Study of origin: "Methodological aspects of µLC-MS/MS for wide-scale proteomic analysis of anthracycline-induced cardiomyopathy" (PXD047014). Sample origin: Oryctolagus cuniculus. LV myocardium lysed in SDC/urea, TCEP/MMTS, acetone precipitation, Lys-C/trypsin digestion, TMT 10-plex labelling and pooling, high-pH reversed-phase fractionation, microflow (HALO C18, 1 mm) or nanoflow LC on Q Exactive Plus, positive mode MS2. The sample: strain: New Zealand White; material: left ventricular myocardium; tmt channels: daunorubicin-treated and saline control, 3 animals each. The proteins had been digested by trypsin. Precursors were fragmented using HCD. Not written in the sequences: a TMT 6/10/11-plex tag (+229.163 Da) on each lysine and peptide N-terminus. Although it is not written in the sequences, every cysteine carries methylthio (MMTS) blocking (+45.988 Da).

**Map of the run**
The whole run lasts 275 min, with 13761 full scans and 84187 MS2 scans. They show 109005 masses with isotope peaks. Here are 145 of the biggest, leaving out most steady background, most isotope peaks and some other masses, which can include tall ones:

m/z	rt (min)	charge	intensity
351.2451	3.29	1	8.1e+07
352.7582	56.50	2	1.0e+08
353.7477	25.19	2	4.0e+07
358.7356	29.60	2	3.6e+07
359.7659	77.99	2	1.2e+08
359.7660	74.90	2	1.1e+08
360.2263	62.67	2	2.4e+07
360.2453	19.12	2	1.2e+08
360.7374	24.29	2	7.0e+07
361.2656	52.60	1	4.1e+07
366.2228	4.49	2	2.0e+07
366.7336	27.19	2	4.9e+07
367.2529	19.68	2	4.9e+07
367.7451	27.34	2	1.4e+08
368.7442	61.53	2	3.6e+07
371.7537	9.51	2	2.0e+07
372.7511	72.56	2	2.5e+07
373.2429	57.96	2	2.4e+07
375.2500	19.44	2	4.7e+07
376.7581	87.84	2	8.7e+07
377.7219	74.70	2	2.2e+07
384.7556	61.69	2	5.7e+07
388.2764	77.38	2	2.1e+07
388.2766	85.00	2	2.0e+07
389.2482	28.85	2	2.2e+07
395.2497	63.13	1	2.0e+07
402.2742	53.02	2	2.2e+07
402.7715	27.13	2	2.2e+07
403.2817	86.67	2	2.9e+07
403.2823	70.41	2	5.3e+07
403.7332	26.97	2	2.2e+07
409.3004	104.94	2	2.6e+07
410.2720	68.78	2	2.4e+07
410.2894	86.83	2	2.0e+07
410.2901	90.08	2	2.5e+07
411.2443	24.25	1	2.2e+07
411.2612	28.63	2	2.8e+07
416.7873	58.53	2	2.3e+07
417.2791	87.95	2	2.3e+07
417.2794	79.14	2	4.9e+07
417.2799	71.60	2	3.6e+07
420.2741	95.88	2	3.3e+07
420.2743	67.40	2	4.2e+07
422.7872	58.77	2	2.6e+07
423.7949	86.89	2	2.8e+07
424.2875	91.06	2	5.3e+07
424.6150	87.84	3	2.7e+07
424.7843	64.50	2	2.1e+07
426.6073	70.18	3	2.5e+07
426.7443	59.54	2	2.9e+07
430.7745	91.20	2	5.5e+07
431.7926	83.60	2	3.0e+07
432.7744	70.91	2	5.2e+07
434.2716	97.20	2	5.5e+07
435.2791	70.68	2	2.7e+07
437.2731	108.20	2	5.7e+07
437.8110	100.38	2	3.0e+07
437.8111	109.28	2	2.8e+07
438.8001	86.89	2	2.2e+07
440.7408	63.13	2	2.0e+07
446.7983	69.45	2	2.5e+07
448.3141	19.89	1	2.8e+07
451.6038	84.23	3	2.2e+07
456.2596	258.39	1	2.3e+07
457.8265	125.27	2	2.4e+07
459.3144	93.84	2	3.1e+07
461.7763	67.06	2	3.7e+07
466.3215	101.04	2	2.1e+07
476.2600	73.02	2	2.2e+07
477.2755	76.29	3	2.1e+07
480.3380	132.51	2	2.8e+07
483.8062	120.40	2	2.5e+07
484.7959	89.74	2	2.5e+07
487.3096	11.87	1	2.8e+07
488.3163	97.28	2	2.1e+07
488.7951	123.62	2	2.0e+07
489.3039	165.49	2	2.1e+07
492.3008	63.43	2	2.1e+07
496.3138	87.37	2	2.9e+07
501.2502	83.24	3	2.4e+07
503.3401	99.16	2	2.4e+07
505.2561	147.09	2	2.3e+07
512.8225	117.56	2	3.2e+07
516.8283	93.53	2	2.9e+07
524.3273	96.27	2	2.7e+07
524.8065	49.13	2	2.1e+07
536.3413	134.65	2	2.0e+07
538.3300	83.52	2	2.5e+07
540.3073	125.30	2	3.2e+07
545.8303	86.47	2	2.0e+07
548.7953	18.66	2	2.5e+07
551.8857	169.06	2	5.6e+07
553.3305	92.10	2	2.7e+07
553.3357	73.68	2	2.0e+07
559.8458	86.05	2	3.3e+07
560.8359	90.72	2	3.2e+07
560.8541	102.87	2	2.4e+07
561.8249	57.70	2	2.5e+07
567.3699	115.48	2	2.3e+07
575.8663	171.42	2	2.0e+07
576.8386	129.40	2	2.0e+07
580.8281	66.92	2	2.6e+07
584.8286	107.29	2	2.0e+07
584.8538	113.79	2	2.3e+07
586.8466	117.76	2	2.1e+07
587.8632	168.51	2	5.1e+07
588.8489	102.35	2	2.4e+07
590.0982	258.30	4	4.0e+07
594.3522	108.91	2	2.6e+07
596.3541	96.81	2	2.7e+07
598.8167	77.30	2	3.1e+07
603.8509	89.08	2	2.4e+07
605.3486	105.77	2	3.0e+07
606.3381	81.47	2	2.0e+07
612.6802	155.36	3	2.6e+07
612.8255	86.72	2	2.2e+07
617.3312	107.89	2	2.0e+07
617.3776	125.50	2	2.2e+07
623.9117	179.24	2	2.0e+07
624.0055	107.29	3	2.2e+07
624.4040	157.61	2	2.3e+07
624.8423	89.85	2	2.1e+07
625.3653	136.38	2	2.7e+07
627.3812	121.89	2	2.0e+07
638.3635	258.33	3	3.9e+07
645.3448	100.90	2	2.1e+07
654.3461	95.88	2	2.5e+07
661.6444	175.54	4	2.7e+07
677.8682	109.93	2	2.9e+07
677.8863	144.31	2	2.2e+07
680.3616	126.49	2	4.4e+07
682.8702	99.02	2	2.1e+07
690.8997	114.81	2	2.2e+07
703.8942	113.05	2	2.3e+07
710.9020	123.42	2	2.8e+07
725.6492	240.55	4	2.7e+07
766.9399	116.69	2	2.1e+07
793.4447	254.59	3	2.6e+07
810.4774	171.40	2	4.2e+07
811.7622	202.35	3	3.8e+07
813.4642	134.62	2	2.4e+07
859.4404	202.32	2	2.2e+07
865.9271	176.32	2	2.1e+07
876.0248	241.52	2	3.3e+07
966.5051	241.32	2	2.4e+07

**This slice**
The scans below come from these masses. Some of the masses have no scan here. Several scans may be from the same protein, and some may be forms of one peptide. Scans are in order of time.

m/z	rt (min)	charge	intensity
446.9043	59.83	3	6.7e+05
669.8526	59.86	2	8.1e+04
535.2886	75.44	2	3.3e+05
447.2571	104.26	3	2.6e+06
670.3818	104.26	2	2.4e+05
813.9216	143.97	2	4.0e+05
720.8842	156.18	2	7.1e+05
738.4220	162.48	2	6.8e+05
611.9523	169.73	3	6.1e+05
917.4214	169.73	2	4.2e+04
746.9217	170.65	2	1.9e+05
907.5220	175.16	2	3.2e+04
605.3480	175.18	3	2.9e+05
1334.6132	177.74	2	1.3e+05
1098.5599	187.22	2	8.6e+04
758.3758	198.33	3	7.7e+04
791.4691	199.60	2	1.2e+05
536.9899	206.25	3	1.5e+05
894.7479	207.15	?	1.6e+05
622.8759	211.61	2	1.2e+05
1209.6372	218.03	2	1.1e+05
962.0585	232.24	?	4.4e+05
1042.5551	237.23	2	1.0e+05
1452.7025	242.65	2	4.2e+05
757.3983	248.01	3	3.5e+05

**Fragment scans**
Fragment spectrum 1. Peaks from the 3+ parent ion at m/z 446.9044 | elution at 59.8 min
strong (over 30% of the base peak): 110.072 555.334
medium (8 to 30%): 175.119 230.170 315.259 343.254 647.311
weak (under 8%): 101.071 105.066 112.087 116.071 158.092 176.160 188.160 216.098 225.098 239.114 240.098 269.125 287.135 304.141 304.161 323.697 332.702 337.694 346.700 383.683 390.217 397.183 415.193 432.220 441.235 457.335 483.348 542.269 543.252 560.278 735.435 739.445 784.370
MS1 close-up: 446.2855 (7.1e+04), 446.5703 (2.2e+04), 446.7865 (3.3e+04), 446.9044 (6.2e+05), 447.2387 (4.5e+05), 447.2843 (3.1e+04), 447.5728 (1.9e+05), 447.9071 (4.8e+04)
Interpreted peaks: imm. H at 110.07; b3 at 555.33; b1 at 343.25; cleaved tag at 230.17; y5 at 647.31; y1 at 175.12; a1 at 315.26; y4 at 560.28; y3 at 432.22; y1-17 at 158.09; b4^2 at 346.70; y3-17 at 415.19; int. SQ at 216.10; y4-17 at 543.25; y6-18^2 at 383.68; int. HS at 225.10; y2 at 304.16; imm. Q at 101.07; imm. R-17 at 112.09; y2-17 at 287.14; b4-18^2 at 337.69; y6 at 784.37; b5^2 at 390.22; y4-18 at 542.27
Proposed peptides:
1. LPDHSQQER 99%

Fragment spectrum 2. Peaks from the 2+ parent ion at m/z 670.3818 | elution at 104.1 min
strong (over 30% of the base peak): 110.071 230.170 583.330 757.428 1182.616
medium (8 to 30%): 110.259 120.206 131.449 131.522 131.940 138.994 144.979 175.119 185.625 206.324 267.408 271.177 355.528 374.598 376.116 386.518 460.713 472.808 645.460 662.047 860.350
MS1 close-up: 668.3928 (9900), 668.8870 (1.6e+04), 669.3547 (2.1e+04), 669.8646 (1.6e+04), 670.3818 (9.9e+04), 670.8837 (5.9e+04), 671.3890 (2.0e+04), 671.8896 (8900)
Interpreted peaks: cleaved tag at 230.17; imm. H at 110.07; y5 at 583.33; b5 at 757.43; y1 at 175.12
Proposed peptides:
1. IAEVDAHTVR 60%
2. something unlisted 40%

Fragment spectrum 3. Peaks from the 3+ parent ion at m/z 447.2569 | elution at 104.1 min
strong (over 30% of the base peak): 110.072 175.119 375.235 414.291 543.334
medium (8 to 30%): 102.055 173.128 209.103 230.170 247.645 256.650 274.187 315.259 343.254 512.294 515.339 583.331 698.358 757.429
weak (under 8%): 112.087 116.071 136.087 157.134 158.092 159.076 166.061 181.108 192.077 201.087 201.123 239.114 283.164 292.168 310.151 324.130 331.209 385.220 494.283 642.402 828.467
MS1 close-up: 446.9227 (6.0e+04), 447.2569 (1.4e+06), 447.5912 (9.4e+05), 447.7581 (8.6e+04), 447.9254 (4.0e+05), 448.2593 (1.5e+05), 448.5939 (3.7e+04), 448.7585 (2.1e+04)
Interpreted peaks: imm. H at 110.07; b3 at 543.33; y3 at 375.24; y1 at 175.12; b2 at 414.29; b5 at 757.43; y4^2 at 256.65; b1 at 343.25; cleaved tag at 230.17; y4-18^2 at 247.65; imm. E at 102.06; y4 at 512.29; int. AH at 209.10; a1 at 315.26; y2 at 274.19; int. TV-28 at 173.13; a3 at 515.34; y5 at 583.33; y6 at 698.36; int. AH-28 at 181.11; b4 at 642.40; int. HT at 239.11; y5-18^2 at 283.16; int. TV at 201.12; y1-17 at 158.09; y5^2 at 292.17; int. DAH at 324.13; y4-18 at 494.28; b6 at 828.47; int. AE at 201.09; int. AHT at 310.15; imm. R-17 at 112.09
Proposed peptides:
1. IAEVDAHTVR 99%

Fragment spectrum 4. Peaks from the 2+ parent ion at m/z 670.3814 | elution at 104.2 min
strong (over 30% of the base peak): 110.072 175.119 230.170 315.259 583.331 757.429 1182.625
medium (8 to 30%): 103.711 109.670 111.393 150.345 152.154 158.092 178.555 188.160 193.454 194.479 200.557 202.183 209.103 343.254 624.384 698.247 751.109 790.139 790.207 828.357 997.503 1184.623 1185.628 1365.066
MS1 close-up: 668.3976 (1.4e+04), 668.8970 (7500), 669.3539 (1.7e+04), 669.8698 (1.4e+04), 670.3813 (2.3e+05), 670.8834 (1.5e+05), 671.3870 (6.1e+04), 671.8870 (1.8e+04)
The same neutral mass as scan 3, in a different charge state and at about the same time. Shared peaks include scan 3's b1, b5, y1 and y5.
Interpreted peaks: cleaved tag at 230.17; imm. H at 110.07; y5 at 583.33; y1 at 175.12; b5 at 757.43; a1 at 315.26; y9 at 997.50; int. AH at 209.10; b1 at 343.25; y1-17 at 158.09
Proposed peptides:
1. IAEVDAHTVR 90%

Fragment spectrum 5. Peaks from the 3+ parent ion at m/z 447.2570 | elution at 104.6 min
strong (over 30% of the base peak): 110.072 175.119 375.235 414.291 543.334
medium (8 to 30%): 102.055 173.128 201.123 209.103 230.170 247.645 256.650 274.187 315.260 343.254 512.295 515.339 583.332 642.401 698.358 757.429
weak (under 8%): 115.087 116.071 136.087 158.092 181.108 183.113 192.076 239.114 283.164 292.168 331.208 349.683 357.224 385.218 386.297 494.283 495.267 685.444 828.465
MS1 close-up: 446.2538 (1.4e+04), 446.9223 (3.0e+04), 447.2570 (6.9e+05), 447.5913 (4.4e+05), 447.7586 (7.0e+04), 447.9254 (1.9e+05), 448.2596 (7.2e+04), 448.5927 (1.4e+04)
The same precursor as scan 3 and at about the same time. Recurring here: scan 3's y1, y2, y3, y4, y4^2, y5, y5^2 and y6.
Interpreted peaks: imm. H at 110.07; b3 at 543.33; y3 at 375.24; y1 at 175.12; b2 at 414.29; cleaved tag at 230.17; b1 at 343.25; b5 at 757.43; y4^2 at 256.65; y4-18^2 at 247.65; y4 at 512.30; imm. E at 102.06; int. AH at 209.10; int. TV-28 at 173.13; y5 at 583.33; a3 at 515.34; a1 at 315.26; y2 at 274.19; y6 at 698.36; b4 at 642.40; int. TV at 201.12; y1-17 at 158.09; y5-18^2 at 283.16; int. AH-28 at 181.11; y5^2 at 292.17; int. HT at 239.11; int. TV-18 at 183.11; a2 at 386.30; b6 at 828.47; y3-18 at 357.22; y4-17 at 495.27; y4-18 at 494.28; y6^2 at 349.68
Proposed peptides:
1. IAEVDAHTVR 99%

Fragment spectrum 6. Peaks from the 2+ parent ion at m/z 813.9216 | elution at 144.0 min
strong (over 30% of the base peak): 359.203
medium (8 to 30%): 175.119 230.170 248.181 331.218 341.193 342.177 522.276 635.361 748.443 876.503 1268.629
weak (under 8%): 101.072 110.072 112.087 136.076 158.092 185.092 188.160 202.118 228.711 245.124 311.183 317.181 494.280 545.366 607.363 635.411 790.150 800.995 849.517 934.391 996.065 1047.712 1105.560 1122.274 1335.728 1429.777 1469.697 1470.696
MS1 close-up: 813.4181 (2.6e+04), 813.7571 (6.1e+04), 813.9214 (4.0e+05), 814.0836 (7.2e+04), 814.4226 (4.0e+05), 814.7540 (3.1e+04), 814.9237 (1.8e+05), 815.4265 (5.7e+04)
Interpreted peaks: y3 at 359.20; cleaved tag at 230.17; y1 at 175.12; b2 at 522.28; b3 at 635.36; y3-17 at 342.18; b4 at 748.44; a1 at 331.22; b8 at 1268.63; y3-18 at 341.19; b5 at 876.50; y2-17 at 245.12; imm. Y at 136.08; a3 at 607.36; y1-17 at 158.09; imm. R-17 at 112.09; int. PS at 185.09; a2 at 494.28; y9 at 1105.56; imm. Q at 101.07
Proposed peptides:
1. EYLLQYNDPSR 99%

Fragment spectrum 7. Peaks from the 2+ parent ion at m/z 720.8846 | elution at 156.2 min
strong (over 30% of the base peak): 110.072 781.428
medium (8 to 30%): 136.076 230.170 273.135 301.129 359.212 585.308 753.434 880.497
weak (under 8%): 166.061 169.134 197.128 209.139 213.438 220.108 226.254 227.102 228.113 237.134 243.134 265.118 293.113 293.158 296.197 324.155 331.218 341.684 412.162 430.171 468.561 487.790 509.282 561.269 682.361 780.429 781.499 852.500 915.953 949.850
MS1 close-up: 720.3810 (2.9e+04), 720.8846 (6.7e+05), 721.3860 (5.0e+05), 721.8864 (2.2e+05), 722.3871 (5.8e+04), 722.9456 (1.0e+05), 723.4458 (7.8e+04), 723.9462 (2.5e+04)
Interpreted peaks: imm. H at 110.07; b5 at 781.43; b6 at 880.50; b3 at 585.31; b1 at 359.21; a5 at 753.43; int. HY at 301.13; imm. Y at 136.08; cleaved tag at 230.17; int. HY-28 at 273.14; a6 at 852.50; a1 at 331.22; int. YE-28 at 265.12; int. PV-28 at 169.13; b4 at 682.36; b7^2 at 509.28; int. YE at 293.11; int. VH at 237.13; int. HYE-18 at 412.16; int. VH-28 at 209.14; int. PV at 197.13; int. PE at 227.10; int. PVV at 296.20; y2-18 at 243.13; int. PEP at 324.16; int. HYE at 430.17; y4 at 561.27
Proposed peptides:
1. EPEPVVHYEI 99%

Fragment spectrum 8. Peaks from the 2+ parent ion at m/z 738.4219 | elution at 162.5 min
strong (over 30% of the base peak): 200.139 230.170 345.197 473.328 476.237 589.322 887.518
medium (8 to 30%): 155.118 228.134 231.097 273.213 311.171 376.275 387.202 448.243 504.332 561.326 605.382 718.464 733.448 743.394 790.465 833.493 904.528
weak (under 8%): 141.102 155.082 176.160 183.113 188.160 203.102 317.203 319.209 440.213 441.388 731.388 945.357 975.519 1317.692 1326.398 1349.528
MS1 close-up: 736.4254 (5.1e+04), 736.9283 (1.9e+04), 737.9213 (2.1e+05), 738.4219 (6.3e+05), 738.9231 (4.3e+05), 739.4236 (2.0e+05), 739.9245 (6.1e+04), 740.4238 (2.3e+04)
Interpreted peaks: y2 at 473.33; b2 at 476.24; cleaved tag at 230.17; b1 at 345.20; y6 at 887.52; b3 at 589.32; a3 at 561.33; a2 at 448.24; y1 at 376.28; b5 at 743.39; y5 at 790.47; y4 at 733.45; a1 at 317.20; int. PG at 155.08
Proposed peptides:
1. DMLPGPYPK 99%

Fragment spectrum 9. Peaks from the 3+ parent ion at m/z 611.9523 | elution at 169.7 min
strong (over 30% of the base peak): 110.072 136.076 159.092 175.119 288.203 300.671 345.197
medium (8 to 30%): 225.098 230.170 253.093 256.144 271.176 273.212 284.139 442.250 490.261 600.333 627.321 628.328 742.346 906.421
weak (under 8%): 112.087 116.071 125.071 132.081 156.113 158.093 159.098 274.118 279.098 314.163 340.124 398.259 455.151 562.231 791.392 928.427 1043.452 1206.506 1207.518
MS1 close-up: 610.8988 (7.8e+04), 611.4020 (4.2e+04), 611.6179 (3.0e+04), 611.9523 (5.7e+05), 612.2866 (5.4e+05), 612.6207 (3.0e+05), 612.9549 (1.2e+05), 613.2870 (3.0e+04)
Interpreted peaks: y2 at 288.20; imm. W at 159.09; imm. Y at 136.08; imm. H at 110.07; b1 at 345.20; y1 at 175.12; b3 at 628.33; y5 at 627.32; a3 at 600.33; b5 at 906.42; b2 at 442.25; cleaved tag at 230.17; int. DH at 253.09; y4 at 490.26; y6 at 742.35; int. PW at 284.14; int. HS at 225.10; y2-17 at 271.18; int. PW-28 at 256.14; y7 at 928.43; int. DHSD at 455.15; int. DHS at 340.12; b7 at 1207.52; y8 at 1043.45; y5^2 at 314.16; b4 at 791.39; y9 at 1206.51; imm. R-17 at 112.09; int. PWYD at 562.23; int. YD at 279.10; y1-17 at 158.09
Proposed peptides:
1. DPWYDWDHSDLR 99%

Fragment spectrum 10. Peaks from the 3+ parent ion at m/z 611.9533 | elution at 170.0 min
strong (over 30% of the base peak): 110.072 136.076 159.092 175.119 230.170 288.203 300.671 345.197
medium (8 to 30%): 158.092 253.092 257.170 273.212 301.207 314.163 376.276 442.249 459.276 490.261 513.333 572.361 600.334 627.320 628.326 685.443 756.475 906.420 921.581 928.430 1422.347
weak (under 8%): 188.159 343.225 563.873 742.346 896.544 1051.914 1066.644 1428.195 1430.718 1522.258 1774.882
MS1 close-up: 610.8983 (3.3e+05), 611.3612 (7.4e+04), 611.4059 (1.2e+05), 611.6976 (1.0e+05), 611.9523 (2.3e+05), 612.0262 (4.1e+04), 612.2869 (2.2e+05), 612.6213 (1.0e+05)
Same precursor as scan 9 and at about the same time. Shared peaks include scan 9's b5, y1, y2, y4, y5, y5^2, y6 and y7.
Interpreted peaks: imm. Y at 136.08; imm. H at 110.07; imm. W at 159.09; y2 at 288.20; cleaved tag at 230.17; b1 at 345.20; y1 at 175.12; b3 at 628.33; y5 at 627.32; b2 at 442.25; a3 at 600.33; y5^2 at 314.16; y4 at 490.26; y7 at 928.43; b5 at 906.42; int. DH at 253.09; y1-17 at 158.09; y6 at 742.35
Proposed peptides:
1. DPWYDWDHSDLR 99%

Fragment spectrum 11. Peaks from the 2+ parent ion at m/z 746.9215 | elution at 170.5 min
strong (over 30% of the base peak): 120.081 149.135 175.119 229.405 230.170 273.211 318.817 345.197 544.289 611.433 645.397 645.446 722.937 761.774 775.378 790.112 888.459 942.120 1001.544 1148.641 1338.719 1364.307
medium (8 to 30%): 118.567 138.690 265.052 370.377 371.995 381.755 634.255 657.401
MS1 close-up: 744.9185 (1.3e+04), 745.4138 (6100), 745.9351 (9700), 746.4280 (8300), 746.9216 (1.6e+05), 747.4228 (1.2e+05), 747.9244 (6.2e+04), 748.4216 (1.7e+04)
Interpreted peaks: y1 at 175.12; b1 at 345.20; cleaved tag at 230.17; y11 at 1148.64; b8 at 1001.54; b6 at 775.38; imm. F at 120.08; b3 at 544.29; b7 at 888.46
Proposed peptides:
1. DAQSGSLLFIGR 99%

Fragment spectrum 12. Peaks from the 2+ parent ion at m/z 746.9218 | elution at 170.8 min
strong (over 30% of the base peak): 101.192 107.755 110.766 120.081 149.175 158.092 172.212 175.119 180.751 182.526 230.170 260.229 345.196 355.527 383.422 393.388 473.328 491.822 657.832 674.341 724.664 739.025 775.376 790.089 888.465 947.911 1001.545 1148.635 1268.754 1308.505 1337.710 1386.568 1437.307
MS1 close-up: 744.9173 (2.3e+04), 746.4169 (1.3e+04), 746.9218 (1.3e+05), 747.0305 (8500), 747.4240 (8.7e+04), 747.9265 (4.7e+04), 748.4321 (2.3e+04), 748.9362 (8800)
The same precursor as scan 11 and at about the same time. Shared peaks include scan 11's b1, b6, b7, b8 and y1.
Interpreted peaks: cleaved tag at 230.17; b1 at 345.20; y1 at 175.12; imm. F at 120.08; y1-17 at 158.09; b6 at 775.38; b8 at 1001.55; b7 at 888.47
Proposed peptides:
1. DAQSGSLLFIGR 99%

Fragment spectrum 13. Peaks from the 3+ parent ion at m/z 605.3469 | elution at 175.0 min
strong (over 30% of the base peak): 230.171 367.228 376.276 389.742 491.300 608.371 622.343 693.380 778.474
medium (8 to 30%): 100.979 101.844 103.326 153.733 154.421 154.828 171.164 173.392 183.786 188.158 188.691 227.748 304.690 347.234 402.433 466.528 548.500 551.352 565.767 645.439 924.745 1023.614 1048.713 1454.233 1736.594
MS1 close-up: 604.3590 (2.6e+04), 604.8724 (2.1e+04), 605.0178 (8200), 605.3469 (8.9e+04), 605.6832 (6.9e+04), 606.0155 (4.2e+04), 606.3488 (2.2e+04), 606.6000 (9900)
Interpreted peaks: cleaved tag at 230.17; b6 at 778.47; b4 at 608.37; y2 at 491.30; b1 at 367.23; b6^2 at 389.74; y4 at 693.38; y3 at 622.34; y1 at 376.28; b4^2 at 304.69; b3 at 551.35
Proposed peptides:
1. HLAGLGLTEAMDK 99%

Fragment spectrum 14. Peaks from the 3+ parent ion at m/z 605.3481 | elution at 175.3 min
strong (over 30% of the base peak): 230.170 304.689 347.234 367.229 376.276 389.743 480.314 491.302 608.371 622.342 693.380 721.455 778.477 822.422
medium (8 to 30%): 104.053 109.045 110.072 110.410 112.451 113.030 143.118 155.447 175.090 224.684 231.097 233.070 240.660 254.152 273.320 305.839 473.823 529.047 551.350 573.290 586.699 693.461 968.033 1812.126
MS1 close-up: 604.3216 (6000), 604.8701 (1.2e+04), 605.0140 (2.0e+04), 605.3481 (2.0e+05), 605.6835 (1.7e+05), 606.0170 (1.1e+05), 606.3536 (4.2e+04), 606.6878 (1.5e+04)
The same precursor as scan 13 and at about the same time. The peaks in common include that scan's b4, b4^2, b6, b6^2, y1, y2, y3 and y4.
Interpreted peaks: y1 at 376.28; b6 at 778.48; b1 at 367.23; b4 at 608.37; cleaved tag at 230.17; b6^2 at 389.74; y2 at 491.30; y3 at 622.34; b2 at 480.31; y4 at 693.38; b4^2 at 304.69; b5 at 721.46; y5 at 822.42; imm. H at 110.07; int. TE at 231.10; b3 at 551.35; b2^2 at 240.66; a5 at 693.46; imm. M at 104.05
Proposed peptides:
1. HLAGLGLTEAMDK 99%

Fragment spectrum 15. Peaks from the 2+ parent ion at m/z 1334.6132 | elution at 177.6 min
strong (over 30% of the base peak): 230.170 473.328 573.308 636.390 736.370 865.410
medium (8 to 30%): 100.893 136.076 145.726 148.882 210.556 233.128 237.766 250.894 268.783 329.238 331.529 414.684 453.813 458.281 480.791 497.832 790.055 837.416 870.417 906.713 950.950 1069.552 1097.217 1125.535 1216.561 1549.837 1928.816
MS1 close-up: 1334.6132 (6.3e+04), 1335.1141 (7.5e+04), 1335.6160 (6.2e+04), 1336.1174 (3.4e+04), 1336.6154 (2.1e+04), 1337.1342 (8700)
Interpreted peaks: b3 at 573.31; y2 at 473.33; cleaved tag at 230.17; b5 at 865.41; b4 at 736.37; y3 at 636.39; b1 at 329.24; a5 at 837.42; b2 at 458.28; imm. Y at 136.08; b7 at 1125.54
Proposed peptides:
1. VEDYEPYPDDGMGYGDYPK 90%

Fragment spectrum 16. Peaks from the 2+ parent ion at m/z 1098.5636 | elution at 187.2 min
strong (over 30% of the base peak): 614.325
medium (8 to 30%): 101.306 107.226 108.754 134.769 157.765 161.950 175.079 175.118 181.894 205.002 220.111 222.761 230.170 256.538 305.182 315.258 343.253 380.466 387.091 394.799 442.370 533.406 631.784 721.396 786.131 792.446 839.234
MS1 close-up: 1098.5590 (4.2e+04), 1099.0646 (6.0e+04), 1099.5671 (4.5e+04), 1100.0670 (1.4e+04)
Interpreted peaks: y6 at 614.33; cleaved tag at 230.17; a1 at 315.26; b1 at 343.25; b6 at 792.45; b5 at 721.40; y1 at 175.12
Proposed peptides:
1. LYGSAAIATDFQDPAAAER 90%

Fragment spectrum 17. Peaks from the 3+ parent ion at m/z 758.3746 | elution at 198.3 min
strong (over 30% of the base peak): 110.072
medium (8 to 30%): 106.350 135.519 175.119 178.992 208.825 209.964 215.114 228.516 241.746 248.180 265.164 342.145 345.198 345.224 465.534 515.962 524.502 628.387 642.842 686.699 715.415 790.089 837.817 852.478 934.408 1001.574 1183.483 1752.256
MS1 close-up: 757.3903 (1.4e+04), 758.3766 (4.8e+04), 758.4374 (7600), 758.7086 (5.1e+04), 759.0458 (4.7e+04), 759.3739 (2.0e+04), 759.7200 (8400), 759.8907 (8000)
Interpreted peaks: imm. H at 110.07; y3 at 345.22; y8 at 934.41; y1 at 175.12; b4 at 628.39; b5 at 715.42; b1 at 345.20; y2-17 at 215.11; b6 at 852.48
Proposed peptides:
1. N[Deamidated]ALVSHLDGTTPVCEDIGR 90%

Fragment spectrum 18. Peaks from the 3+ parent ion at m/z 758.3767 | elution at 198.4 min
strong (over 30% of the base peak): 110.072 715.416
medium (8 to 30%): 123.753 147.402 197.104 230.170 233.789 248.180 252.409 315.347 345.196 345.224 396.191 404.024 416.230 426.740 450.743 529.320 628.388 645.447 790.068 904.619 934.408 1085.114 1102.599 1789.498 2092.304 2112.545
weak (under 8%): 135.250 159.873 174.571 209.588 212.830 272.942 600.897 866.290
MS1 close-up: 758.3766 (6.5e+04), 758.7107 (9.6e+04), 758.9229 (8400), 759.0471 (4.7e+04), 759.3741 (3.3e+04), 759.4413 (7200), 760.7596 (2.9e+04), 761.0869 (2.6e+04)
The same precursor as scan 17 and at about the same time. Shared peaks include scan 17's b1, b4, b5, y3 and y8.
Interpreted peaks: imm. H at 110.07; b5 at 715.42; y3 at 345.22; y8 at 934.41; b1 at 345.20; b2 at 416.23; b4 at 628.39; b6^2 at 426.74; cleaved tag at 230.17; b3 at 529.32
Proposed peptides:
1. N[Deamidated]ALVSHLDGTTPVCEDIGR 90%

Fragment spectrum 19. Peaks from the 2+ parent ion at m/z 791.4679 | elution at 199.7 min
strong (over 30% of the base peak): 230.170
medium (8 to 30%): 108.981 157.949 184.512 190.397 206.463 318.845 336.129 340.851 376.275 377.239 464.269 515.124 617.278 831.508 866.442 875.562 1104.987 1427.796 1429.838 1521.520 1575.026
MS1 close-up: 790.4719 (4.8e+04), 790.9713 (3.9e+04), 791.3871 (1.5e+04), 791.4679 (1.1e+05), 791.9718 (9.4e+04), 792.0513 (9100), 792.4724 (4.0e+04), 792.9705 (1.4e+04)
Interpreted peaks: cleaved tag at 230.17; b6 at 866.44; b1 at 377.24; y1 at 376.28; b2 at 464.27; y5 at 831.51
Proposed peptides:
1. FSISSDLNLK 99%

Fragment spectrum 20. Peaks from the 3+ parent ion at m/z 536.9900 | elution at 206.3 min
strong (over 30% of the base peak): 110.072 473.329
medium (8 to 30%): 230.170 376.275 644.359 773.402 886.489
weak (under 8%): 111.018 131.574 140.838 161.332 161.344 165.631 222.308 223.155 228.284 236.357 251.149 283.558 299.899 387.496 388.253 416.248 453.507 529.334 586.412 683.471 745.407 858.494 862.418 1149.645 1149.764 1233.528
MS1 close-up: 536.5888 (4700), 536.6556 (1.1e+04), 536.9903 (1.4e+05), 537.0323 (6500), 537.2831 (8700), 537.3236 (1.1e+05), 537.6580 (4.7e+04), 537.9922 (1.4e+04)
Interpreted peaks: imm. H at 110.07; y2 at 473.33; b4 at 773.40; b5 at 886.49; b3 at 644.36; cleaved tag at 230.17; y1 at 376.28; a4 at 745.41; int. LH at 251.15; int. LH-28 at 223.16; y3 at 586.41; b2 at 529.33; b1 at 416.25; a5 at 858.49; a1 at 388.25
Proposed peptides:
1. WIDELHLPK 99%

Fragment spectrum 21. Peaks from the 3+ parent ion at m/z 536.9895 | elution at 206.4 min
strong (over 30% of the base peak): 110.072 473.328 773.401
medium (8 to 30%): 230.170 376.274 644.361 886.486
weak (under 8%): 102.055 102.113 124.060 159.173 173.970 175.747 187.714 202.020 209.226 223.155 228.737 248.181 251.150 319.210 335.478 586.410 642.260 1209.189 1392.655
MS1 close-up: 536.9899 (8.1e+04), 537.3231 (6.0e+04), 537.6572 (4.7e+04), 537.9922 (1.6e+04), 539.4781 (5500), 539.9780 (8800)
Same precursor as scan 20 and at about the same time. Recurring here: scan 20's b3, b4, b5, y1, y2 and y3.
Interpreted peaks: imm. H at 110.07; y2 at 473.33; b4 at 773.40; b5 at 886.49; b3 at 644.36; cleaved tag at 230.17; y1 at 376.27; int. LH at 251.15; y3 at 586.41; int. LH-28 at 223.16; imm. E at 102.06
Proposed peptides:
1. WIDELHLPK 99%

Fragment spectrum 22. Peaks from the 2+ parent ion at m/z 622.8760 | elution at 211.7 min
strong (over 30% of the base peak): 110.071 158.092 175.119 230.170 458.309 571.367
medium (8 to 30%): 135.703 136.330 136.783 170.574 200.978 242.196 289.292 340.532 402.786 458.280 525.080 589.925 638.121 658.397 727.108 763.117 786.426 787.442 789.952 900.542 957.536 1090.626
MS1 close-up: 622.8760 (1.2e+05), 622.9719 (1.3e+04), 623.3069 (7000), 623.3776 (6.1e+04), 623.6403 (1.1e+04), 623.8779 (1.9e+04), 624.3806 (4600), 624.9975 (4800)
Interpreted peaks: y1 at 175.12; cleaved tag at 230.17; y4 at 458.31; y1-17 at 158.09; b3 at 571.37; b4 at 658.40; b7 at 957.54; b5 at 787.44; b2 at 458.28
Proposed peptides:
1. DLLSELGIR 99%

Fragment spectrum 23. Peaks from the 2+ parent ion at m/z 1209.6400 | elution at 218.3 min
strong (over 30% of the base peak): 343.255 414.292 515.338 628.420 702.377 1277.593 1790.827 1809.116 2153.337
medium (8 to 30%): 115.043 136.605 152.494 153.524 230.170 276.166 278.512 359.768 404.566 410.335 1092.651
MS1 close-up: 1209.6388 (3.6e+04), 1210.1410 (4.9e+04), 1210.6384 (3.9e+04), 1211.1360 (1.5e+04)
Interpreted peaks: y11 at 1277.59; b3 at 515.34; b1 at 343.26; y6 at 702.38; b4 at 628.42; y16 at 1790.83; b2 at 414.29; y2 at 276.17; cleaved tag at 230.17
Proposed peptides:
1. LATLPSTLDPAEYDISPETR 90%

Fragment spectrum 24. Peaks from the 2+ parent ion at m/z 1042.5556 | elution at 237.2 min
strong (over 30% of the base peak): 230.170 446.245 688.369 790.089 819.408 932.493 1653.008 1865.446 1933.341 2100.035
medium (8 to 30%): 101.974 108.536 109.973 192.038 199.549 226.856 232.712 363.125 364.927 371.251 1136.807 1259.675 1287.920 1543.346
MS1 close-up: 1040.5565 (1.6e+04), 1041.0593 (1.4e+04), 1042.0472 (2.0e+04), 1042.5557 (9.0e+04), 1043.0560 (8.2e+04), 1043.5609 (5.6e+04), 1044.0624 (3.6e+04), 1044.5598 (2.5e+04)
Interpreted peaks: cleaved tag at 230.17; b4 at 688.37; b6 at 932.49; b2 at 446.25; b5 at 819.41
Proposed peptides:
1. ESLEMLATFAEGAEK 90%

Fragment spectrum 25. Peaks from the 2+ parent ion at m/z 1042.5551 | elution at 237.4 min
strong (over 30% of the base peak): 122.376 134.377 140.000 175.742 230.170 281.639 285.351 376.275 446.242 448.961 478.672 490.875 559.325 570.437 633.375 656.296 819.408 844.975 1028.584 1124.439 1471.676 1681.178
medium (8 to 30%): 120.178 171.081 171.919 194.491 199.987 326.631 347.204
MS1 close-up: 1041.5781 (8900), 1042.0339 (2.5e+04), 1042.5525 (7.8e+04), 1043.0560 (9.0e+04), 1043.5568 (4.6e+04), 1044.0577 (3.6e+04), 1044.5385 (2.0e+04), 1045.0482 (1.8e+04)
Interpreted peaks: cleaved tag at 230.17; y1 at 376.28; y4 at 633.38; b5 at 819.41; b3 at 559.33; b2 at 446.24
Proposed peptides:
1. ESLEMLATFAEGAEK 90%

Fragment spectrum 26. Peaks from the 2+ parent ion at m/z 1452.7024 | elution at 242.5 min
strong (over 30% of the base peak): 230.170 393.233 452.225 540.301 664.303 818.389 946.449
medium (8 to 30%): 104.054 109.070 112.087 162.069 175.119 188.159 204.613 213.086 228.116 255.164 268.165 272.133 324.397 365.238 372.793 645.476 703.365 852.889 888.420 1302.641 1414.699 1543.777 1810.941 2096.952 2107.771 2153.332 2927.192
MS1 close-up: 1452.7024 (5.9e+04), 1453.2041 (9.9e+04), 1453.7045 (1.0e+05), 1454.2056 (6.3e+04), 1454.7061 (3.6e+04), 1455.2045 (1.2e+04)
Interpreted peaks: cleaved tag at 230.17; y3 at 452.23; b1 at 393.23; b4 at 818.39; b2 at 540.30; b5 at 946.45; y5 at 664.30; a1 at 365.24; y1 at 175.12; int. PD at 213.09; imm. R-17 at 112.09; b3 at 703.37; y7-17 at 888.42; y2-17 at 272.13; int. PAV at 268.17
Proposed peptides:
1. YFYDQCPAVAGLGPIEQLPDYNR 90%

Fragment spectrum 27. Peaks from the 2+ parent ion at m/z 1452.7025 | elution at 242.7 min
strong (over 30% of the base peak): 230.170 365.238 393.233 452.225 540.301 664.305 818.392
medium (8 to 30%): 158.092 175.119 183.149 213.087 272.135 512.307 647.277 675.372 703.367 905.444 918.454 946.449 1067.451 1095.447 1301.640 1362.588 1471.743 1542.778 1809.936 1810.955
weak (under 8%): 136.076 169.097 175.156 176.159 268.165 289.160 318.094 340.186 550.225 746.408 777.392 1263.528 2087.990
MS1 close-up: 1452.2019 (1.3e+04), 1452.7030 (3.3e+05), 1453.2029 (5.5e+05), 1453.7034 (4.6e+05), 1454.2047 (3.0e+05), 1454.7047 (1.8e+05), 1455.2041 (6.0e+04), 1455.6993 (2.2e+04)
Same precursor as scan 26 and at about the same time. The peaks in common include scan 26's b1, b2, b3, b4, b5, y1, y3 and y5.
Interpreted peaks: cleaved tag at 230.17; y3 at 452.23; b4 at 818.39; b1 at 393.23; y5 at 664.31; a1 at 365.24; b2 at 540.30; y1 at 175.12; b5 at 946.45; b3 at 703.37; a2 at 512.31; y11 at 1301.64; y17 at 1809.94; y5-17 at 647.28; y7 at 905.44; a5 at 918.45; b6 at 1095.45; y14 at 1542.78; int. PD at 213.09; y13 at 1471.74; a6 at 1067.45; a3 at 675.37; y1-17 at 158.09; b9 at 1362.59; y2-17 at 272.14; b8 at 1263.53; y2 at 289.16; y6 at 777.39; imm. Y at 136.08; y4-17 at 550.23; int. PA at 169.10; int. CPA at 318.09; int. PIE at 340.19; int. PAV at 268.17
Proposed peptides:
1. YFYDQCPAVAGLGPIEQLPDYNR 99%

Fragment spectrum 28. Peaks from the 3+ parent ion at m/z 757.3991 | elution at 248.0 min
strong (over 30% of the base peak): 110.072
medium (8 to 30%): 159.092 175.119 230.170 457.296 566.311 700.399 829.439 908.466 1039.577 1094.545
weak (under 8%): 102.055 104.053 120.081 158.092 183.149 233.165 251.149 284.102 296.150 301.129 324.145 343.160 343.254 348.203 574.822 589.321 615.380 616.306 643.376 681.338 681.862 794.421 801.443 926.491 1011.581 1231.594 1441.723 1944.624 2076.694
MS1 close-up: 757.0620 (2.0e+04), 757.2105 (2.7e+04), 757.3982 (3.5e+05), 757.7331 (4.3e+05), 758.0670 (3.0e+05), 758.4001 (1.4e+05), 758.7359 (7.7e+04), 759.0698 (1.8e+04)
Interpreted peaks: imm. H at 110.07; b5 at 829.44; y8 at 1094.55; y4 at 566.31; y7 at 908.47; y1 at 175.12; imm. W at 159.09; b2 at 457.30; b7 at 1039.58; b4 at 700.40; cleaved tag at 230.17; a7 at 1011.58; a5 at 801.44; b1 at 343.25; b6 at 926.49; b3 at 643.38; y9 at 1231.59; int. HW at 324.15; imm. F at 120.08; int. HW-28 at 296.15; imm. E at 102.06; int. NW at 301.13; y5 at 681.34; y9^2 at 616.31; a3 at 615.38; y1-17 at 158.09; int. NLD at 343.16; int. LH at 251.15; y6 at 794.42; imm. M at 104.05; int. PLH at 348.20; b9^2 at 681.86
Proposed peptides:
1. LNWGEPLHWNLDMFIR 99%

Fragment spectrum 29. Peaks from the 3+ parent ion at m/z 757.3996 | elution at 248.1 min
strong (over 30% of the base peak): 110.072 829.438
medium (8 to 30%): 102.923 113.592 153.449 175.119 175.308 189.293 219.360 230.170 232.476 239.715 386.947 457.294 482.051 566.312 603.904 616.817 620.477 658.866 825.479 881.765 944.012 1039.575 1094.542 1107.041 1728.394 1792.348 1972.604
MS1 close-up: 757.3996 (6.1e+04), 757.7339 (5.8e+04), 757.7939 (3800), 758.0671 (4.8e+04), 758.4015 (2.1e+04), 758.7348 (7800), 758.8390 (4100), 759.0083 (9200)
The same precursor as scan 28 and at about the same time. Recurring here: scan 28's b2, b5, b7, y1, y4 and y8.
Interpreted peaks: imm. H at 110.07; b5 at 829.44; cleaved tag at 230.17; y1 at 175.12; y8 at 1094.54; b2 at 457.29; y4 at 566.31; b7 at 1039.58
Proposed peptides:
1. LNWGEPLHWNLDMFIR 90%

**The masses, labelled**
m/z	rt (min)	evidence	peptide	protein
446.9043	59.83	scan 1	LPDHSQQER	NDUFB8
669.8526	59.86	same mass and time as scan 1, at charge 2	LPDHSQQER	NDUFB8
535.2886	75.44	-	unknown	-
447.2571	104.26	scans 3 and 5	IAEVDAHTVR	UQCRC1
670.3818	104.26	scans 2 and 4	IAEVDAHTVR	UQCRC1
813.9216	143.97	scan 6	EYLLQYNDPSR	NDUFB4
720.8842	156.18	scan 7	EPEPVVHYEI	NDUFB8
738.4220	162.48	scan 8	DMLPGPYPK	NDUFB8
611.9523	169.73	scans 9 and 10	DPWYDWDHSDLR	NDUFB8
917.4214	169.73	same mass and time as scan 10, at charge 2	DPWYDWDHSDLR	NDUFB8
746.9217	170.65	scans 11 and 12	DAQSGSLLFIGR	SERPINH1
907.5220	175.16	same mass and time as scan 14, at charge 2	HLAGLGLTEAMDK	SERPINH1
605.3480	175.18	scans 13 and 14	HLAGLGLTEAMDK	SERPINH1
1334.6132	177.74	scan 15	VEDYEPYPDDGMGYGDYPK	NDUFB8
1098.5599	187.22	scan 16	LYGSAAIATDFQDPAAAER	SERPINA3
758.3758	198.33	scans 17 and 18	N[Deamidated]ALVSHLDGTTPVCEDIGR	UQCRC1
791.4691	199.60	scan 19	FSISSDLNLK	SERPINA3
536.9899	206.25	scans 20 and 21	WIDELHLPK	SERPINA3
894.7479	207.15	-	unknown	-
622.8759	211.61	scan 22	DLLSELGIR	SERPINA3
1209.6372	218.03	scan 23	LATLPSTLDPAEYDISPETR	NDUFB4
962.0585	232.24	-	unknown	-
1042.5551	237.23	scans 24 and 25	ESLEMLATFAEGAEK	SERPINA3
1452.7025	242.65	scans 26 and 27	YFYDQCPAVAGLGPIEQLPDYNR	UQCRC1
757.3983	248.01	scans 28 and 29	LNWGEPLHWNLDMFIR	NDUFB8

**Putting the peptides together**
- Scans 1, 7, 8, 9, 10, 15, 28 and 29: 6 peptides of NADH dehydrogenase [ubiquinone] 1 beta subcomplex subunit 8, mitochondrial (NDUFB8, G1SEH7). These scans cover residues 35-43, 59-114 and 177-186 of its 186 residues.
- Scans 3, 4, 5, 17, 18, 26 and 27: 3 peptides of Cytochrome b-c1 complex subunit 1, mitochondrial (UQCRC1, G1SGP1). These scans cover residues 397-415, 433-442 and 448-470 of its 480 residues. Scan 2 may belong here too.
- Scans 6 and 23: 2 peptides of NADH dehydrogenase [ubiquinone] 1 beta subcomplex subunit 4 (NDUFB4, U3KMY5). These scans cover residues 11-30 and 46-56 of its 153 residues.
- Scans 11, 12, 13 and 14: 2 peptides of Serpin H1 (SERPINH1, G1TV79). These scans cover residues 103-115 and 177-188 of its 201 residues.
- Scans 16, 19, 20, 21, 22, 24 and 25: 5 peptides of Serpin family A member 3 (SERPINA3, G1TM88). These scans cover residues 141-174 and 303-330 of its 419 residues.